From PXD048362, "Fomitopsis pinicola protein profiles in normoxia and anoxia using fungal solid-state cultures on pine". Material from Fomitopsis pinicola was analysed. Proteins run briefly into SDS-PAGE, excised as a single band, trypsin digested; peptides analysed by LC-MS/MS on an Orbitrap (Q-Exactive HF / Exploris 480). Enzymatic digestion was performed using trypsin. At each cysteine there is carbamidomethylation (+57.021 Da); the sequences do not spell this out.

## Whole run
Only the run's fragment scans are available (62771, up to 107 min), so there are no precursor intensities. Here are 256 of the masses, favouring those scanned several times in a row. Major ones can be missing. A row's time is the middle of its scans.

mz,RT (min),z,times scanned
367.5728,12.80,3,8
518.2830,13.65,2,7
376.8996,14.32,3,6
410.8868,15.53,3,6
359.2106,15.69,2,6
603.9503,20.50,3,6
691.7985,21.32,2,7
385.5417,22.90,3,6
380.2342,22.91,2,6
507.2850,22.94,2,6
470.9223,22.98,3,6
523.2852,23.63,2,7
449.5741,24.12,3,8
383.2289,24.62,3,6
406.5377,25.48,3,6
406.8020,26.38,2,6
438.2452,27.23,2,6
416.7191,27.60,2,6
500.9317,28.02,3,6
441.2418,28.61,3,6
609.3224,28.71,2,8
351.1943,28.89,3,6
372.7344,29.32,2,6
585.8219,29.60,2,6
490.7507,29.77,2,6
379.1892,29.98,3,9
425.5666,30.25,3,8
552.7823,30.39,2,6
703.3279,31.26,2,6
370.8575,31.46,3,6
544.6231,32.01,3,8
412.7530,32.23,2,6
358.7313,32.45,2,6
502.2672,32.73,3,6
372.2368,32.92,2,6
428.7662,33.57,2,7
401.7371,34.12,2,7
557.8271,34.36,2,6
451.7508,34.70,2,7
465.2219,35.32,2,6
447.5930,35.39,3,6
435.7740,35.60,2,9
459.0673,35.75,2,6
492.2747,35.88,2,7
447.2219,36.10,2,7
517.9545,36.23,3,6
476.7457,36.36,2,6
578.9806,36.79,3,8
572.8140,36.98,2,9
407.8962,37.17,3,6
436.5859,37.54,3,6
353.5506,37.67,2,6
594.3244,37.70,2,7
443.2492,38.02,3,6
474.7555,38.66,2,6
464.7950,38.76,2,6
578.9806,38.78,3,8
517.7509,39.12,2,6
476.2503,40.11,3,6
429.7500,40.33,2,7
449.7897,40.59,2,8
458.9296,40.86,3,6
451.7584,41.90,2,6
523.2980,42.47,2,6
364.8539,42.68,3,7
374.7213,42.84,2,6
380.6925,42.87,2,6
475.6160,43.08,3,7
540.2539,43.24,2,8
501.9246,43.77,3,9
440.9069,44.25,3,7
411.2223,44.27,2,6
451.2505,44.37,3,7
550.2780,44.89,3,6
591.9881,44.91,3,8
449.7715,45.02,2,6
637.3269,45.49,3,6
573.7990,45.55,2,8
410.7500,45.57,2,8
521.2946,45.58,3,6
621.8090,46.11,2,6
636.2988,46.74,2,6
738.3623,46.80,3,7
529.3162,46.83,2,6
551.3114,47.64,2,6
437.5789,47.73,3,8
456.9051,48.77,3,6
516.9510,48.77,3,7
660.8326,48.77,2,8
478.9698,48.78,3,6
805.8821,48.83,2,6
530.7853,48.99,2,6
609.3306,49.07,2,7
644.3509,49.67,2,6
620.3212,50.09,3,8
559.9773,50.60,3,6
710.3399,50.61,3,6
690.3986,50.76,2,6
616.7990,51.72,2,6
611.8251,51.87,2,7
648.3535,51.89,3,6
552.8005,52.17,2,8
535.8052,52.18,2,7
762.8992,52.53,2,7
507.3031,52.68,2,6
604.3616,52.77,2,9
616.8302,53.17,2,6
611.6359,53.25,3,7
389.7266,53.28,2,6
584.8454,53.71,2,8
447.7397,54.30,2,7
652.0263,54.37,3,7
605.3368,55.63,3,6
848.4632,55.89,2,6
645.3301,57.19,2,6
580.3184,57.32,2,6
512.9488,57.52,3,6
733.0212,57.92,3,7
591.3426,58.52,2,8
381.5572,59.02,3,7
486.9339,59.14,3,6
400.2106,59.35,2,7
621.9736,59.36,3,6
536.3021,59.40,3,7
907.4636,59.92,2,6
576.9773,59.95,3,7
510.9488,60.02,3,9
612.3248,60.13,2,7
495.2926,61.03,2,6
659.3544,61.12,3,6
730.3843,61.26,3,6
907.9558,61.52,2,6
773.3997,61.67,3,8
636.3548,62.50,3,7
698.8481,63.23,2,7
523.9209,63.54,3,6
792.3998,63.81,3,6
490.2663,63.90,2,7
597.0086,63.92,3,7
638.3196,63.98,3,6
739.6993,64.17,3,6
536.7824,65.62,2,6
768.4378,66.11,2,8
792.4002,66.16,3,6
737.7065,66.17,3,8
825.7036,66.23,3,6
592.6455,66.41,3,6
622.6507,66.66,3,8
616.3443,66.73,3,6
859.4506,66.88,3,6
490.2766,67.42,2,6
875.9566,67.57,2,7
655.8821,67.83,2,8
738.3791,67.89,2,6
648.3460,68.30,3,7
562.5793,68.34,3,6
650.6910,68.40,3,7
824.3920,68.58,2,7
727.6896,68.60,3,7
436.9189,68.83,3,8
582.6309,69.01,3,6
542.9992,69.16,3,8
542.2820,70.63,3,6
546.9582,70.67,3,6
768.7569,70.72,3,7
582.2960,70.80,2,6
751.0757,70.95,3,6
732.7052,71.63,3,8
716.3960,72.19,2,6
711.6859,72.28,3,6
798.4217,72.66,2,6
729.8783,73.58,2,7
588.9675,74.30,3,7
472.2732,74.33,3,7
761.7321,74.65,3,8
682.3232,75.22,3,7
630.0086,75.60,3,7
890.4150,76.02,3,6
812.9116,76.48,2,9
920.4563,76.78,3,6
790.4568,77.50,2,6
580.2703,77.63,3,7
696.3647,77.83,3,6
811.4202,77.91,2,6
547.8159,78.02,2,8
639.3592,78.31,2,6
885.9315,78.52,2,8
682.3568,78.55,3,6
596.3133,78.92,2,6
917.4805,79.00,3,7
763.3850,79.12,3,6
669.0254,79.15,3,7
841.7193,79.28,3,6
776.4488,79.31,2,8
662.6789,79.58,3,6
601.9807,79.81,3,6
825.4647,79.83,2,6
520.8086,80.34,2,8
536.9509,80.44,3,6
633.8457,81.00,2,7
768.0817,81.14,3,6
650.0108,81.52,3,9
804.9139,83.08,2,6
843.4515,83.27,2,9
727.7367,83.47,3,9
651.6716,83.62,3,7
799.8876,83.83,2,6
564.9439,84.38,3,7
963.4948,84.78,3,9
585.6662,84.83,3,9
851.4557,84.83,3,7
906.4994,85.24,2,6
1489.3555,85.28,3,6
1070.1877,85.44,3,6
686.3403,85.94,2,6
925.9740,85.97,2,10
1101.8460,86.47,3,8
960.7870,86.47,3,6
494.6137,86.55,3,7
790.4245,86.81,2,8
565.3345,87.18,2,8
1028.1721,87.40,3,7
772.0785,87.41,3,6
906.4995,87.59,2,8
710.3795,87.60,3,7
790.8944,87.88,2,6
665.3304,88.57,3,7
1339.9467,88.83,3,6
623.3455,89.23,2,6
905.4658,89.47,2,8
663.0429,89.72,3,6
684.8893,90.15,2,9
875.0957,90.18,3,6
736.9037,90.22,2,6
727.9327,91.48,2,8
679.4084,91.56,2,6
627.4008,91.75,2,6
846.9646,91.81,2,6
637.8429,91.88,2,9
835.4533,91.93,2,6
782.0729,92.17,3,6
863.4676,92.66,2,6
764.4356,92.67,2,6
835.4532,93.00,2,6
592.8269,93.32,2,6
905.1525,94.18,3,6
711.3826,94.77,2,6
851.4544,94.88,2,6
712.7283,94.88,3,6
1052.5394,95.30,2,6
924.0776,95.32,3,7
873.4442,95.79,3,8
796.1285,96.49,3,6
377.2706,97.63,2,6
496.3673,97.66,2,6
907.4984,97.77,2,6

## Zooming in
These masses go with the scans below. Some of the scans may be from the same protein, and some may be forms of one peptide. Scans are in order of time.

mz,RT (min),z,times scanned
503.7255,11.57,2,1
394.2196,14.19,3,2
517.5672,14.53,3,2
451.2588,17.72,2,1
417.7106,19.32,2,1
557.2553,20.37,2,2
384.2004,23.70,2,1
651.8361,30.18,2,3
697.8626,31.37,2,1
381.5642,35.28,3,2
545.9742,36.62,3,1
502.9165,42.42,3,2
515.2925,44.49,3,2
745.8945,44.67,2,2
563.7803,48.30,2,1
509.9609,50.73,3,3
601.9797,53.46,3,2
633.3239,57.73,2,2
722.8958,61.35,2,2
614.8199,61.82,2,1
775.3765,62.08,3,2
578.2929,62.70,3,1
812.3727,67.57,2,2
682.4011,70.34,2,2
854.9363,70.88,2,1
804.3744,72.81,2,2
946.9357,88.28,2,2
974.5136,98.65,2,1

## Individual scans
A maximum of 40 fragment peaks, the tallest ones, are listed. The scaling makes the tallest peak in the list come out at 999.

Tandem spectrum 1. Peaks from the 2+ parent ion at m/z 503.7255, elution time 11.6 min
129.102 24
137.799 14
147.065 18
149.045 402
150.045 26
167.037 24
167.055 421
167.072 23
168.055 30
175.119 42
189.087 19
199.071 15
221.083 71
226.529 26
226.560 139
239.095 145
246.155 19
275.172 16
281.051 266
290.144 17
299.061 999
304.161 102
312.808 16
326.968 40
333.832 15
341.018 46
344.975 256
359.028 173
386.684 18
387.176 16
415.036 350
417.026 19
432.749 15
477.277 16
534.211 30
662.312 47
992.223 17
Assigned peaks: 175.119 [y1]; 304.161 [y2]; 534.211 [y4]; 662.312 [y5]; 386.684 [y6-18^2]; 387.176 [y6-17^2]; 199.071 [b2-18]; 189.087 [a2]
Likeliest peptide: DTQKDDER 0.90

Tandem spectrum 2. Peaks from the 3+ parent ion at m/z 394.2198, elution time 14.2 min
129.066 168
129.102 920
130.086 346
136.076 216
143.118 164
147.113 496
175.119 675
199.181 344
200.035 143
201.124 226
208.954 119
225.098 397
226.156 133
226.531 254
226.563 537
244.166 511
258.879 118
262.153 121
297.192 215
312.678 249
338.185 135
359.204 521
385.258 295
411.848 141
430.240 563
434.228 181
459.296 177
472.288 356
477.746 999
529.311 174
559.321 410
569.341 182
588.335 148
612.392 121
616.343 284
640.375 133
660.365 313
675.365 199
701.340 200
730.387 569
Assigned peaks: 175.119 [y1]; 262.153 [y2]; 359.204 [y3]; 430.240 [y4]; 529.311 [y5]; 616.343 [y6]; 730.387 [y7]; 434.228 [y8^2]; 477.746 [y9^2]; 199.181 [a2]; 338.185 [internal LSH]
Likeliest peptide: ILSHNSVAPSR 0.99

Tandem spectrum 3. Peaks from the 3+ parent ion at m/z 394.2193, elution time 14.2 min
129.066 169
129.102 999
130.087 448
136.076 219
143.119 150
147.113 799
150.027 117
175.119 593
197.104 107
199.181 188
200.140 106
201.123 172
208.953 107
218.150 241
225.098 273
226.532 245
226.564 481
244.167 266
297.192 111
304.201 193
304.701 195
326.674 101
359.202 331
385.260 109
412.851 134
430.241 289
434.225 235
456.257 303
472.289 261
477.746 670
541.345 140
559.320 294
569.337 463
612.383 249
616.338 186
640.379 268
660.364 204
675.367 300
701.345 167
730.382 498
The same precursor as scan 2 and at about the same time. Recurring here: that scan's y1, y3, y4, y6, y7, y8^2 and y9^2.
Assigned peaks: 175.119 [y1]; 359.202 [y3]; 430.241 [y4]; 616.338 [y6]; 730.382 [y7]; 434.225 [y8^2]; 477.746 [y9^2]; 326.674 [b6^2]; 199.181 [a2]
Likeliest peptide: ILSHNSVAPSR 0.99

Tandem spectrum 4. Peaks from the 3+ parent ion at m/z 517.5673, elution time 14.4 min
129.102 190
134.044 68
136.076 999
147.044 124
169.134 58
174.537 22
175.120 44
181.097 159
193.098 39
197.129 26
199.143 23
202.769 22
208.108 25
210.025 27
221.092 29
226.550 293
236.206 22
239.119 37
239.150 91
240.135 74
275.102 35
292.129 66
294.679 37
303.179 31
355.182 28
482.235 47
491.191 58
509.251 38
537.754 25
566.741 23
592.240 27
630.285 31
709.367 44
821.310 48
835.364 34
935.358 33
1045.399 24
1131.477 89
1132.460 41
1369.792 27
Assigned peaks: nothing assigned
Likeliest peptide: no peptide assigned

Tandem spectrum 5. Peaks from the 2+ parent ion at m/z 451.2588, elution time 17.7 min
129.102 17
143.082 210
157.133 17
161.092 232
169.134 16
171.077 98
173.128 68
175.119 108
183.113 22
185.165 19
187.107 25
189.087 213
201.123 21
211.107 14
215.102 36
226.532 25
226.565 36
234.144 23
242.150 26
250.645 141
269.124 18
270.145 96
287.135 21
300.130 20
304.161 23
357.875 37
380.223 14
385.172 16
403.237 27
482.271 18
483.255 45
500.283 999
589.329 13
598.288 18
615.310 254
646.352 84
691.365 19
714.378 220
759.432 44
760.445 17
Assigned peaks: 234.144 [y2]; 589.329 [y5]; 646.352 [y6]; 759.432 [y7]; 380.223 [y7^2]; 143.082 [b2]; 129.102 [y1-18]
Likeliest peptide: AALGNQISK 0.90

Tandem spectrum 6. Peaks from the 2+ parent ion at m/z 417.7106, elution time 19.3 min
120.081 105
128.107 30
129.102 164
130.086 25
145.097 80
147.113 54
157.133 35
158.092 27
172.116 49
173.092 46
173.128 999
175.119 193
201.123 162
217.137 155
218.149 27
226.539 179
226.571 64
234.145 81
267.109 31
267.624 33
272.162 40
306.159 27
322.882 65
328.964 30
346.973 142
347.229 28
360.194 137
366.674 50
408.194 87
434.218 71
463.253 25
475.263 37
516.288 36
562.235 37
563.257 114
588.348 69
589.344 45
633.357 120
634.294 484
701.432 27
Assigned peaks: 175.119 [y1]; 306.159 [y2]; 434.218 [y3]; 563.257 [y4]; 634.294 [y5]; 201.123 [b2]; 272.162 [b3]; 158.092 [y1-17]; 173.128 [a2]
Likeliest peptide: SLAEQMR 0.98

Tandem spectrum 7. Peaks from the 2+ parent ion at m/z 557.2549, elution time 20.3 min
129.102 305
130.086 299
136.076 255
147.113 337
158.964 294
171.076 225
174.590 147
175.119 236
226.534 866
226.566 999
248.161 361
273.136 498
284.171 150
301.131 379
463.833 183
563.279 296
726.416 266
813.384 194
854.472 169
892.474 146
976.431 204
Assigned peaks: 147.113 [y1]; 248.161 [y2]; 563.279 [y5]; 813.384 [y7]; 976.431 [y8]; 301.131 [b2]; 129.102 [y1-18]; 130.086 [y1-17]; 273.136 [a2]; 136.076 [imm. Y]
Likeliest peptide: HYSYPSMTK 0.99

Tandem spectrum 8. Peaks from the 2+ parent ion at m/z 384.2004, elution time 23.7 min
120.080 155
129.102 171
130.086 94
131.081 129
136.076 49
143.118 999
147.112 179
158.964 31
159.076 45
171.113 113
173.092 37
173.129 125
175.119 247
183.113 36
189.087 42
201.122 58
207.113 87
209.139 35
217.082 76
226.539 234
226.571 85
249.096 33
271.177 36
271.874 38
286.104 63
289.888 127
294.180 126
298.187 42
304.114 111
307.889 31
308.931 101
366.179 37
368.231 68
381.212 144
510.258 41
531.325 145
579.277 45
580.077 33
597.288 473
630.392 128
Assigned peaks: 147.112 [y1]; 294.180 [y2]; 381.212 [y3]; 510.258 [y4]; 597.288 [y5]; 171.113 [b2]; 129.102 [y1-18]; 130.086 [y1-17]; 579.277 [y5-18]; 143.118 [a2]; 173.129 [internal LS-28]; 183.113 [internal LS-18]; 189.087 [internal SE-28]; 201.122 [internal LS]; 217.082 [internal SE]; 286.104 [internal SES-18]; 304.114 [internal SES]; 120.080 [imm. F]
Likeliest peptide: GLSESFK 0.90

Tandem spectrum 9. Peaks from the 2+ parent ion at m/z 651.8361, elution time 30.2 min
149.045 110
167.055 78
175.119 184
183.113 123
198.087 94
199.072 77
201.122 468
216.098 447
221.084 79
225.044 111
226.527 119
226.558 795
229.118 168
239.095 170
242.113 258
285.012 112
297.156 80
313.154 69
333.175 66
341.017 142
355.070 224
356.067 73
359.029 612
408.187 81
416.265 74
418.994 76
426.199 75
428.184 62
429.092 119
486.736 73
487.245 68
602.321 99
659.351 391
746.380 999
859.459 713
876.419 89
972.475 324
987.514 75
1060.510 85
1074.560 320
Assigned peaks: 175.119 [y1]; 416.265 [y3]; 602.321 [y5]; 659.351 [y6]; 746.380 [y7]; 859.459 [y8]; 987.514 [y9]; 1074.560 [y10]; 229.118 [b2]; 426.199 [b4-18]; 201.122 [a2]; 198.087 [internal SQ-18]; 216.098 [internal SQ]
Likeliest peptide: EVSQLSGGELQR 0.99

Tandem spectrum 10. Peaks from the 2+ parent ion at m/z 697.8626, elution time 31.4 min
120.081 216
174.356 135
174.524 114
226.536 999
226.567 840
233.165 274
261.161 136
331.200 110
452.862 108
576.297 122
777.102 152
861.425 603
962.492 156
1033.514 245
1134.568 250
Assigned peaks: 331.200 [y3]; 576.297 [y6]; 861.425 [y9]; 962.492 [y10]; 1033.514 [y11]; 1134.568 [y12]; 261.161 [b2]; 233.165 [a2]; 120.081 [imm. F]
Likeliest peptide: FLTATPTSASSPSK 0.90

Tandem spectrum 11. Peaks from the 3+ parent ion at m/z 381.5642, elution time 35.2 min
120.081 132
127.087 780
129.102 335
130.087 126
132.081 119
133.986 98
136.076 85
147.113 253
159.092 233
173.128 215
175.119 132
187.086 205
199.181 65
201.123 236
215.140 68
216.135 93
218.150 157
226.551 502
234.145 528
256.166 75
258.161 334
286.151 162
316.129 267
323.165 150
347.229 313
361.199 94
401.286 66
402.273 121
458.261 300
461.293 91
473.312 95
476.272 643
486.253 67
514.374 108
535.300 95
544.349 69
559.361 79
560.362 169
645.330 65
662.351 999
Assigned peaks: 147.113 [y1]; 218.150 [y2]; 402.273 [y4]; 473.312 [y5]; 544.349 [y6]; 486.253 [b4]; 129.102 [y1-18]; 130.087 [y1-17]; 201.123 [y2-17]; 458.261 [a4]
Likeliest peptide: IKDEIAAALAK 0.90

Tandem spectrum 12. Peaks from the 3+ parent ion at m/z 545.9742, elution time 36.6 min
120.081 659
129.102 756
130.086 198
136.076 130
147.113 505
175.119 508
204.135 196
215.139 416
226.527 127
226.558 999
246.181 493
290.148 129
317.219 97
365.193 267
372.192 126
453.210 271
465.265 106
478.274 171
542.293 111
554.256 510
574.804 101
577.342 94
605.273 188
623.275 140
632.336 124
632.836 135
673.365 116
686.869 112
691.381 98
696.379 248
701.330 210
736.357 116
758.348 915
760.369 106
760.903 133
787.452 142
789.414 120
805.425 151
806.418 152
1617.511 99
Assigned peaks: 147.113 [y1]; 246.181 [y2]; 787.452 [y7]; 465.265 [y12^3]; 623.275 [b5]; 736.357 [b6]; 129.102 [y1-18]; 130.086 [y1-17]; 605.273 [b5-18]; 686.869 [b12-18^2]; 215.139 [a2]
Likeliest peptide: EIHNEILGLKQDVK 0.90
Looks chimeric with: LNHIVNNAGFTYDR, charge 3, m/z 545.27; its peaks: 175.119 [y1]; 365.193 [b3]; 453.210 [y3]; 478.274 [b4]; 554.256 [y4]; 577.342 [b5]; 691.381 [b6]; 805.425 [b7]

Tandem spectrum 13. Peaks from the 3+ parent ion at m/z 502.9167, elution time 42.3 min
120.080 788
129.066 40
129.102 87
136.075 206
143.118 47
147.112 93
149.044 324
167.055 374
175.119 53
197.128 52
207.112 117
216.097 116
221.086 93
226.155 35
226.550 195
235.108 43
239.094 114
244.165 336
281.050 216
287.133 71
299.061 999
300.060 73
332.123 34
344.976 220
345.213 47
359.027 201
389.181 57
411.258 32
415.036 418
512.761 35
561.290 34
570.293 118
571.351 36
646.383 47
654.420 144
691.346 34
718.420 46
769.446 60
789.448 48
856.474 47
Assigned peaks: 175.119 [y1]; 646.383 [y6]; 570.293 [y11^2]; 512.761 [y10-18^2]; 561.290 [y11-18^2]; 389.181 [internal GFPS]; 120.080 [imm. F]; 136.075 [imm. Y]
Likeliest peptide: YGFPSDGHTSVLAR 0.60

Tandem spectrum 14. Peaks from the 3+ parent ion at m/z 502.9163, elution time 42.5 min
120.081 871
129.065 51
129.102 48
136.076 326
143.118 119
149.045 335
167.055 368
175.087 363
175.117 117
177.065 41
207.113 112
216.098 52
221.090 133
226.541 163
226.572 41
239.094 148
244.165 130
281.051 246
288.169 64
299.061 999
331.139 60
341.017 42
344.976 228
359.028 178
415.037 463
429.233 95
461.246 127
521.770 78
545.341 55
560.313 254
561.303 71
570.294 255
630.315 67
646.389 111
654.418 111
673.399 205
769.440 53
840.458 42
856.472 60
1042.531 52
Assigned peaks: 175.117 [y1]; 545.341 [y5]; 646.389 [y6]; 840.458 [y8]; 1042.531 [y10]; 521.770 [y10^2]; 570.294 [y11^2]; 221.090 [b2]; 120.081 [imm. F]; 136.076 [imm. Y]
Likeliest peptide: YGFPSDGHTSVLAR 0.99

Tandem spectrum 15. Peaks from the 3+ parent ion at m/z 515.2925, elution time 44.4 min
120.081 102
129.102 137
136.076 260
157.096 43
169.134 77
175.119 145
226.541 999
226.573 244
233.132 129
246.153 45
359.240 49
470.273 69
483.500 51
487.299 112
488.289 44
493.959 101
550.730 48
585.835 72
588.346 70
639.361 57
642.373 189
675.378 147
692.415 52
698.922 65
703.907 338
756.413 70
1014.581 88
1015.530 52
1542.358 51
Assigned peaks: 175.119 [y1]; 246.153 [y2]; 359.240 [y3]; 487.299 [y4]; 588.346 [y5]; 675.378 [y6]; 585.835 [y10^2]; 642.373 [y11^2]; 698.922 [y12^2]; 756.413 [b6]; 470.273 [y4-17]; 233.132 [a2]; 493.959 [prec-64^3]
Likeliest peptide: M(ox)LLRPEISTQIAR 0.99

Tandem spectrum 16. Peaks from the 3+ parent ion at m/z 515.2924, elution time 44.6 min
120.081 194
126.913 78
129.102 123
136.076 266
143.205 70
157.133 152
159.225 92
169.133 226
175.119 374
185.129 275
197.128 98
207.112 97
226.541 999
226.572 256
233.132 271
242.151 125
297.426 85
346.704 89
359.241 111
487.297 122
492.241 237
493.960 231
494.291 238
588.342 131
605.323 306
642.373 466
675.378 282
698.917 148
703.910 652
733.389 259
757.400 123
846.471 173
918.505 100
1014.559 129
Same precursor as scan 15 and at about the same time. Shared peaks include that scan's y1, y3, y4, y5, y6, y11^2 and y12^2.
Assigned peaks: 175.119 [y1]; 359.241 [y3]; 487.297 [y4]; 588.342 [y5]; 675.378 [y6]; 1014.559 [y9]; 642.373 [y11^2]; 698.917 [y12^2]; 197.128 [b2-64]; 233.132 [a2]; 493.960 [prec-64^3]; 494.291 [prec-64^3 iso1]
Likeliest peptide: M(ox)LLRPEISTQIAR 0.99

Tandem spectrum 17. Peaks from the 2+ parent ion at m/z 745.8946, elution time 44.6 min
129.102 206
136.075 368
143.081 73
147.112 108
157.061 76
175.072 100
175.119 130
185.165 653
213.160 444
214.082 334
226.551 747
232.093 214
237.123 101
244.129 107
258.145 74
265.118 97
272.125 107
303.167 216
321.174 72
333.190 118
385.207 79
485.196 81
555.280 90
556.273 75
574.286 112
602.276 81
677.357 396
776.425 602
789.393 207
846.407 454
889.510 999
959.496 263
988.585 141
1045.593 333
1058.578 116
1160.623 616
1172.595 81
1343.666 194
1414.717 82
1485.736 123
Assigned peaks: 175.119 [y1]; 677.357 [y6]; 776.425 [y7]; 889.510 [y8]; 988.585 [y9]; 1045.593 [y10]; 1160.623 [y11]; 175.072 [b2]; 232.093 [b3]; 602.276 [b7]; 157.061 [b2-18]; 214.082 [b3-18]; 485.196 [b6-18]; 574.286 [a7]; 244.129 [internal SGV]; 272.125 [internal GVD]; 385.207 [internal DGVI]
Likeliest peptide: SSGVDGVIVSNTTVR 0.99
Looks chimeric with: VIYTSSVAAGNGGVIGPHYASSK, charge 3, m/z 745.72; its peaks: 147.112 [y1]; 213.160 [b2]; 321.174 [y3]; 555.280 [y5]; 789.393 [y7]; 846.407 [y8]; 959.496 [y9]; 1343.666 [y14]; 1485.736 [y16]

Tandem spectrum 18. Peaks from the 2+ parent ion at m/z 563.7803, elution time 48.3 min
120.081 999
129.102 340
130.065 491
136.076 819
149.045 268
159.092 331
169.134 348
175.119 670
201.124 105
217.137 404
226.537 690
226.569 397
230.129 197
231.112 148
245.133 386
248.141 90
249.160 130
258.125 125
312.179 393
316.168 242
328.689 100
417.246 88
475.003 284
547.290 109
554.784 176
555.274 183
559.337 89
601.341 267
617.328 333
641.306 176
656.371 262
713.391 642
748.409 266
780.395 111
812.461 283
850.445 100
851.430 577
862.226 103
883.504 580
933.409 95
Assigned peaks: 175.119 [y1]; 417.246 [y3]; 617.328 [y5]; 780.395 [y6]; 851.430 [y7]; 258.125 [b2-18]; 248.141 [a2]; 555.274 [prec-17^2]; 120.081 [imm. F]; 136.076 [imm. Y]
Likeliest peptide: QFAYAELER 0.99
Looks chimeric with: LMAVGPVVEGR, charge 2, m/z 564.32; its peaks: 245.133 [b2]; 316.168 [b3]; 656.371 [y6]; 812.461 [y8]; 883.504 [y9]

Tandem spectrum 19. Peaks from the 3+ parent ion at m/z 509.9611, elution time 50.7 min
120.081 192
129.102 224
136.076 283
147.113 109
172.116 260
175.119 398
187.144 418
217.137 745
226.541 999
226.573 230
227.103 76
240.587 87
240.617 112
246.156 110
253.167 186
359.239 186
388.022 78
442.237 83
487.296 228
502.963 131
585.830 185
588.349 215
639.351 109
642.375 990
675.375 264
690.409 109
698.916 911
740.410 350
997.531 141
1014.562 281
Relative to scan 16, the neutral mass is about 15.99 Da lighter. Shared peaks include that scan's y1, y3, y4, y5, y6, y9, y11^2 and y12^2.
Assigned peaks: 175.119 [y1]; 246.156 [y2]; 359.239 [y3]; 487.296 [y4]; 588.349 [y5]; 675.375 [y6]; 1014.562 [y9]; 585.830 [y10^2]; 642.375 [y11^2]; 698.916 [y12^2]; 740.410 [b6]; 997.531 [y9-17]; 690.409 [y12-17^2]; 217.137 [a2]; 227.103 [internal PE]
Likeliest peptide: MLLRPEISTQIAR 0.99

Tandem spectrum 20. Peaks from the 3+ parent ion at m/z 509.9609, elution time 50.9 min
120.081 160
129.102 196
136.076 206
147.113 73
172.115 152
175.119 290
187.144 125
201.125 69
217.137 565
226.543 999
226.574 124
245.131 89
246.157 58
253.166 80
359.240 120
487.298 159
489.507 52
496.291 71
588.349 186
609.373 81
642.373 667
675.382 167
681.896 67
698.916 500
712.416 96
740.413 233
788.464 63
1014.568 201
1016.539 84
Same precursor as scan 19 and at about the same time. Shared peaks include that scan's y2, y3, y4, y5, y6, y9, y11^2 and y12^2.
Assigned peaks: 175.119 [y1]; 246.157 [y2]; 359.240 [y3]; 487.298 [y4]; 588.349 [y5]; 675.382 [y6]; 788.464 [y7]; 1014.568 [y9]; 642.373 [y11^2]; 698.916 [y12^2]; 245.131 [b2]; 740.413 [b6]; 217.137 [a2]; 712.416 [a6]; 201.125 [internal IS]; 496.291 [internal LRPE]
Likeliest peptide: MLLRPEISTQIAR 0.99

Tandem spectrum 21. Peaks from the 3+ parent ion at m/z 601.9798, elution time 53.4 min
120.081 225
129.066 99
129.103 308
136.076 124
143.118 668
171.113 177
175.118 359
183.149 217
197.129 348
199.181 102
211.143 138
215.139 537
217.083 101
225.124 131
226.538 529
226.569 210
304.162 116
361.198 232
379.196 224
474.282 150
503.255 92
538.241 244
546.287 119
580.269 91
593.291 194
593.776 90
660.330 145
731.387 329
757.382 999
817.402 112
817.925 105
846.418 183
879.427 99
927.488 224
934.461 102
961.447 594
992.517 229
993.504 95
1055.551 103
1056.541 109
Assigned peaks: 175.118 [y1]; 304.162 [y2]; 546.287 [y4]; 660.330 [y5]; 757.382 [y6]; 379.196 [y6^2]; 927.488 [y8]; 1055.551 [y9]; 171.113 [b2]; 934.461 [b9]; 143.118 [a2]; 120.081 [imm. F]
Likeliest peptide: GLSESFKQGLPNELER 0.99

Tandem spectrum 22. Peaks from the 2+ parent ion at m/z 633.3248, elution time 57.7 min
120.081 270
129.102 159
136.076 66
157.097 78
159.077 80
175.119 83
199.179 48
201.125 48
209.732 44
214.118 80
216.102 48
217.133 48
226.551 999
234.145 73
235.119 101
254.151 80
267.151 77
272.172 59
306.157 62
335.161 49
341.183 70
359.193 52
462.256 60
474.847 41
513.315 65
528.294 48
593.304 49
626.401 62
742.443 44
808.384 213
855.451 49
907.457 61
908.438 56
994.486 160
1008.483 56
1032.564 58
Assigned peaks: 234.145 [y2]; 462.256 [y4]; 593.304 [y5]; 808.384 [y7]; 907.457 [y8]; 994.486 [y9]; 159.077 [b2]; 359.193 [b4]; 129.102 [y1-18]; 254.151 [b3-18]; 341.183 [b4-18]
Likeliest peptide: GTLSVSQMLDSK 0.99

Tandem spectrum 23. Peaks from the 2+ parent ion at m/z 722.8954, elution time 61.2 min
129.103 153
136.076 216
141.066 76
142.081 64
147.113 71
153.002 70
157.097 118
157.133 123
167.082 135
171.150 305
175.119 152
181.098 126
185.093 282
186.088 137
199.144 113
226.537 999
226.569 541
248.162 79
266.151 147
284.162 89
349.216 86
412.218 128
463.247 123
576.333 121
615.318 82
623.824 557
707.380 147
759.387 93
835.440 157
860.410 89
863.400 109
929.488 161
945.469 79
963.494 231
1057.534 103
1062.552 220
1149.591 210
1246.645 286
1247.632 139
Assigned peaks: 147.113 [y1]; 248.162 [y2]; 463.247 [y4]; 576.333 [y5]; 707.380 [y6]; 835.440 [y7]; 963.494 [y8]; 1062.552 [y9]; 1149.591 [y10]; 1246.645 [y11]; 623.824 [y11^2]; 199.144 [b2]; 129.103 [y1-18]; 945.469 [y8-18]; 615.318 [y11-17^2]; 171.150 [a2]; 266.151 [internal VPS-18]; 284.162 [internal VPS]; 412.218 [internal PSVQ]
Likeliest peptide: VVPSVQQMLNTTK 0.99

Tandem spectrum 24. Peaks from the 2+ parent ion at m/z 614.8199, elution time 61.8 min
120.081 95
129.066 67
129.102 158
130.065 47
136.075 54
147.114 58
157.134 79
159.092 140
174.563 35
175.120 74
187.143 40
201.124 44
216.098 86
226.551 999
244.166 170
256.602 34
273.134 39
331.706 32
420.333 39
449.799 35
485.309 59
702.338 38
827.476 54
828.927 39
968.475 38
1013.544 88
Assigned peaks: 175.120 [y1]; 1013.544 [y8]; 216.098 [b2]; 159.092 [imm. W]
Likeliest peptide: QSPIVDVWER 0.25

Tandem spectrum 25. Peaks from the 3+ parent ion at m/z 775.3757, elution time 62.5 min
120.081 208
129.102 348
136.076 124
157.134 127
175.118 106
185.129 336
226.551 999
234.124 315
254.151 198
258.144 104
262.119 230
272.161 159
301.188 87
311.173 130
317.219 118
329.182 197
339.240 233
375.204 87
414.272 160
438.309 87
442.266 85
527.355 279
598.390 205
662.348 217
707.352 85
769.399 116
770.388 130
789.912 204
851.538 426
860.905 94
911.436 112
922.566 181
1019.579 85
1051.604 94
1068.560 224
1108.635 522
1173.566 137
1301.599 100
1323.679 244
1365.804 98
Assigned peaks: 175.118 [y1]; 769.399 [y6]; 1173.566 [y10]; 860.905 [y14^2]; 911.436 [y15^2]; 262.119 [b2]; 375.204 [b3]; 234.124 [a2]; 120.081 [imm. F]; 136.076 [imm. Y]
Likeliest peptide: NFLQTYQQQSSVMHQELSR 0.90

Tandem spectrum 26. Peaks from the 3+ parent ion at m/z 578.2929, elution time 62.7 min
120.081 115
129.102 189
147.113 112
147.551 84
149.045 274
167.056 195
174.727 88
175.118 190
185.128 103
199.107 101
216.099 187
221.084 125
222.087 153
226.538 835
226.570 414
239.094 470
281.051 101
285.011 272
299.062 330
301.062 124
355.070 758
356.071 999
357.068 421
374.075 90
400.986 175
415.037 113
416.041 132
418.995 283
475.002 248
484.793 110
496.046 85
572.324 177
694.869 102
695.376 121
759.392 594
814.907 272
Assigned peaks: 175.118 [y1]; 572.324 [y9^2]; 694.869 [y11^2]; 759.392 [y12^2]; 216.099 [b2]; 814.907 [y13-17^2]; 695.376 [y11^2 iso1]
Likeliest peptide: SQENMIRELEQTVR 0.90

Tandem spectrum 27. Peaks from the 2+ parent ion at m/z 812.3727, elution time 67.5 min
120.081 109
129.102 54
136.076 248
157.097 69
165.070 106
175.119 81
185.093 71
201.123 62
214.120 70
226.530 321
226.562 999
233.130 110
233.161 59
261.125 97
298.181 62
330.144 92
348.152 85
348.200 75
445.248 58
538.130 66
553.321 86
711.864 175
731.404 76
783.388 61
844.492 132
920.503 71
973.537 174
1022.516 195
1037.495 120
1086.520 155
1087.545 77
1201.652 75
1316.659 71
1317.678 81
Assigned peaks: 175.119 [y1]; 731.404 [y6]; 844.492 [y7]; 973.537 [y8]; 1201.652 [y10]; 1316.659 [y11]; 538.130 [b4]
Likeliest peptide: M(ox)CDDLELNEVLTR 0.99

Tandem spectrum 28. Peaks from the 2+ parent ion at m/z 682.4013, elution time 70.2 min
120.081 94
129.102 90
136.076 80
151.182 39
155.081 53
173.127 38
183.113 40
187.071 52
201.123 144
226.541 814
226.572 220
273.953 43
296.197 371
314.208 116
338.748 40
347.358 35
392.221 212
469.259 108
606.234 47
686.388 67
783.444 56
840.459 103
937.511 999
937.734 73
Assigned peaks: 686.388 [y6]; 783.444 [y7]; 392.221 [y7^2]; 840.459 [y8]; 937.511 [y9]; 469.259 [y9^2]; 201.123 [b2]; 314.208 [b3]; 183.113 [b2-18]; 296.197 [b3-18]; 173.127 [a2]; 155.081 [internal PG]
Likeliest peptide: LSIIPGPPIEATR 0.99

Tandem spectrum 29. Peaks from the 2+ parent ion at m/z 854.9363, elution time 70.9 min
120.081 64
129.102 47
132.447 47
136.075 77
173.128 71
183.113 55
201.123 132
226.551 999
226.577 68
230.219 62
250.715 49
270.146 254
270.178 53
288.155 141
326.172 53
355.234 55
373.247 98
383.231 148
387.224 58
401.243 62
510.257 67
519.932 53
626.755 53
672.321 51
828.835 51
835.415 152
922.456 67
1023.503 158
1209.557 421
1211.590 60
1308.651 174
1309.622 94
Assigned peaks: 510.257 [y4]; 835.415 [y7]; 922.456 [y8]; 1023.503 [y9]; 1209.557 [y11]; 1308.651 [y12]; 201.123 [b2]; 288.155 [b3]; 401.243 [b4]; 129.102 [y1-18]; 183.113 [b2-18]; 270.146 [b3-18]; 383.231 [b4-18]; 173.128 [a2]; 373.247 [a4]; 326.172 [internal PLD]; 387.224 [internal SSIV]; 120.081 [imm. F]
Likeliest peptide: LSSIVGETSPLDESFK 0.50; else LSSLVGETSPLDESFK 0.50
The I/L forms fit the peaks equally well.

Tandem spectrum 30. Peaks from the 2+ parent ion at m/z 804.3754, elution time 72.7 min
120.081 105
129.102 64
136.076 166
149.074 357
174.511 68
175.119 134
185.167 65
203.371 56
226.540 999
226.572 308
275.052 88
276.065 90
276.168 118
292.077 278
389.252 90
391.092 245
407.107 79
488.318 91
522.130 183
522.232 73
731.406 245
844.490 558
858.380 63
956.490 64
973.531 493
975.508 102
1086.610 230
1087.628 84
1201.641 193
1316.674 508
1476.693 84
Relative to scan 27, the neutral mass is about 15.99 Da lighter. Shared peaks include scan 27's y1, y6, y7, y8, y10 and y11. Shifted by that mass: that scan's b4 to 522.130.
Assigned peaks: 175.119 [y1]; 276.168 [y2]; 389.252 [y3]; 488.318 [y4]; 731.406 [y6]; 844.490 [y7]; 973.531 [y8]; 1086.610 [y9]; 1201.641 [y10]; 1316.674 [y11]; 1476.693 [y12]; 292.077 [b2]; 407.107 [b3]; 522.130 [b4]; 956.490 [y8-17]; 276.065 [internal CD]; 391.092 [internal CDD]
Likeliest peptide: MCDDLELNEVLTR 0.99

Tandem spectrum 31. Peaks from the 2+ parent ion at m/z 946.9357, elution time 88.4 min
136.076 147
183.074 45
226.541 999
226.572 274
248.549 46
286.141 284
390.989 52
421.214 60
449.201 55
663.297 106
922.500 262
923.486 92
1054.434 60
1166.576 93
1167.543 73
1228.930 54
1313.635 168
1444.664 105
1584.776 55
Assigned peaks: 922.500 [y8]; 1166.576 [y10]; 1313.635 [y11]; 1444.664 [y12]; 286.141 [b3]; 449.201 [b4]; 421.214 [a4]; 663.297 [internal PSSYLD]; 136.076 [imm. Y]
Likeliest peptide: ADVYMFDEPSSYLDIK 0.90

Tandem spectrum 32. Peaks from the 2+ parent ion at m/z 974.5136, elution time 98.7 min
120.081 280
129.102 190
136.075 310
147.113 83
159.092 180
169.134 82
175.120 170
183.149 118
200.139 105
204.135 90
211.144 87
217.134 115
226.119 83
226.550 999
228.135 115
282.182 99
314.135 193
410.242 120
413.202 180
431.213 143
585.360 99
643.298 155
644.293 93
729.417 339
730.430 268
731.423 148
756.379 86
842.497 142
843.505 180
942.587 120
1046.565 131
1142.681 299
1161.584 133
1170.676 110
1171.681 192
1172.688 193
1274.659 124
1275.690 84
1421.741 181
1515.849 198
Assigned peaks: 175.120 [y1]; 1046.565 [y9]; 1161.584 [y10]; 1274.659 [y11]; 1421.741 [y12]; 120.081 [imm. F]
Likeliest peptide: EGINIFLDGFIPTENLR 0.90

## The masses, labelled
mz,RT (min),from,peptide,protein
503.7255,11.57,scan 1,DTQKDDER,"Dihydroorotate dehydrogenase (quinone), mitochondrial (S8EDI6)"
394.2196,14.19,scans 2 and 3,ILSHNSVAPSR,Enhancer of mRNA-decapping protein 4 WD40 repeat region domain-containing protein (S8ESN7)
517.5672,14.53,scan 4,no label,-
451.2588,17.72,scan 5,AALGNQISK,Enhancer of mRNA-decapping protein 4 WD40 repeat region domain-containing protein (S8ESN7)
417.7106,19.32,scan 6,SLAEQMR,Enhancer of mRNA-decapping protein 4 WD40 repeat region domain-containing protein (S8ESN7)
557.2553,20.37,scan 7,HYSYPSMTK,ABC transporter domain-containing protein (S8FIS7)
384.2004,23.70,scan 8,GLSESFK,Enhancer of mRNA-decapping protein 4 WD40 repeat region domain-containing protein (S8ESN7)
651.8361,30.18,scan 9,EVSQLSGGELQR,ABC transporter domain-containing protein (S8FIS7)
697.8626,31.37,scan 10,FLTATPTSASSPSK,Nucleoporin protein Ndc1-Nup (S8F5Z5)
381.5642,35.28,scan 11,IKDEIAAALAK,"Dihydroorotate dehydrogenase (quinone), mitochondrial (S8EDI6)"
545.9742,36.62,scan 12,EIHNEILGLKQDVK,Enhancer of mRNA-decapping protein 4 WD40 repeat region domain-containing protein (S8ESN7)
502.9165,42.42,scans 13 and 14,YGFPSDGHTSVLAR,"Dihydroorotate dehydrogenase (quinone), mitochondrial (S8EDI6)"
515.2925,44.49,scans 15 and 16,M(ox)LLRPEISTQIAR,Enhancer of mRNA-decapping protein 4 WD40 repeat region domain-containing protein (S8ESN7)
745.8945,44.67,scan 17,SSGVDGVIVSNTTVR,"Dihydroorotate dehydrogenase (quinone), mitochondrial (S8EDI6)"
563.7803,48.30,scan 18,QFAYAELER,Nucleoporin protein Ndc1-Nup (S8F5Z5)
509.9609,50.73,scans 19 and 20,MLLRPEISTQIAR,Enhancer of mRNA-decapping protein 4 WD40 repeat region domain-containing protein (S8ESN7)
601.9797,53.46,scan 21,GLSESFKQGLPNELER,Enhancer of mRNA-decapping protein 4 WD40 repeat region domain-containing protein (S8ESN7)
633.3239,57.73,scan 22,GTLSVSQMLDSK,ABC transporter domain-containing protein (S8FIS7)
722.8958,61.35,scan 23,VVPSVQQMLNTTK,Enhancer of mRNA-decapping protein 4 WD40 repeat region domain-containing protein (S8ESN7)
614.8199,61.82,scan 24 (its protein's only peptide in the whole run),QSPIVDVWER (only a guess),"F-box domain-containing protein (A0A165PNL4), if the peptide is right (rests on one peptide)"
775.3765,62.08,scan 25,NFLQTYQQQSSVMHQELSR,Enhancer of mRNA-decapping protein 4 WD40 repeat region domain-containing protein (S8ESN7)
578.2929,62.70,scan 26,SQENMIRELEQTVR,Enhancer of mRNA-decapping protein 4 WD40 repeat region domain-containing protein (S8ESN7)
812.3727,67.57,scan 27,M(ox)CDDLELNEVLTR,ABC transporter domain-containing protein (S8FIS7)
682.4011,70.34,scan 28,LSIIPGPPIEATR,Enhancer of mRNA-decapping protein 4 WD40 repeat region domain-containing protein (S8ESN7)
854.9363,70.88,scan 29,LSSIVGETSPLDESFK (I or L uncertain),Enhancer of mRNA-decapping protein 4 WD40 repeat region domain-containing protein (S8ESN7)
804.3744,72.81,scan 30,MCDDLELNEVLTR,ABC transporter domain-containing protein (S8FIS7)
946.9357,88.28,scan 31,ADVYMFDEPSSYLDIK,ABC transporter domain-containing protein (S8FIS7)
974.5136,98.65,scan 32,EGINIFLDGFIPTENLR,ABC transporter domain-containing protein (S8FIS7)

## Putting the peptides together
- Scans 1, 11, 14 and 17: 4 peptides of Dihydroorotate dehydrogenase (quinone), mitochondrial (FOMPIDRAFT_1023363, S8EDI6, Fomitopsis schrenkii). These scans cover residues 29-36, 105-118, 254-268 and 350-360 of its 447 residues. Scan 13 may belong here too.
- Scans 2, 3, 5, 6, 8, 12, 15, 16, 19, 20, 21, 23, 25, 26, 28 and 29: 12 peptides of Enhancer of mRNA-decapping protein 4 WD40 repeat region domain-containing protein (FOMPIDRAFT_1026825, S8ESN7, Fomitopsis schrenkii). These scans cover residues 1024-1061, 1082-1114, 1123-1154, 1290-1305, 1332-1344 and 1347-1359 of its 1373 residues.
- Scans 7, 9, 22, 27, 30, 31 and 32: 6 peptides of ABC transporter domain-containing protein (FOMPIDRAFT_59048, S8FIS7, Fomitopsis schrenkii). These scans cover residues 37-48, 57-81, 92-107, 164-180 and 204-212 of its 346 residues.
- Scans 10 and 18: 2 peptides of Nucleoporin protein Ndc1-Nup (FOMPIDRAFT_1153315, S8F5Z5, Fomitopsis schrenkii). These scans cover residues 101-114 and 343-351 of its 675 residues.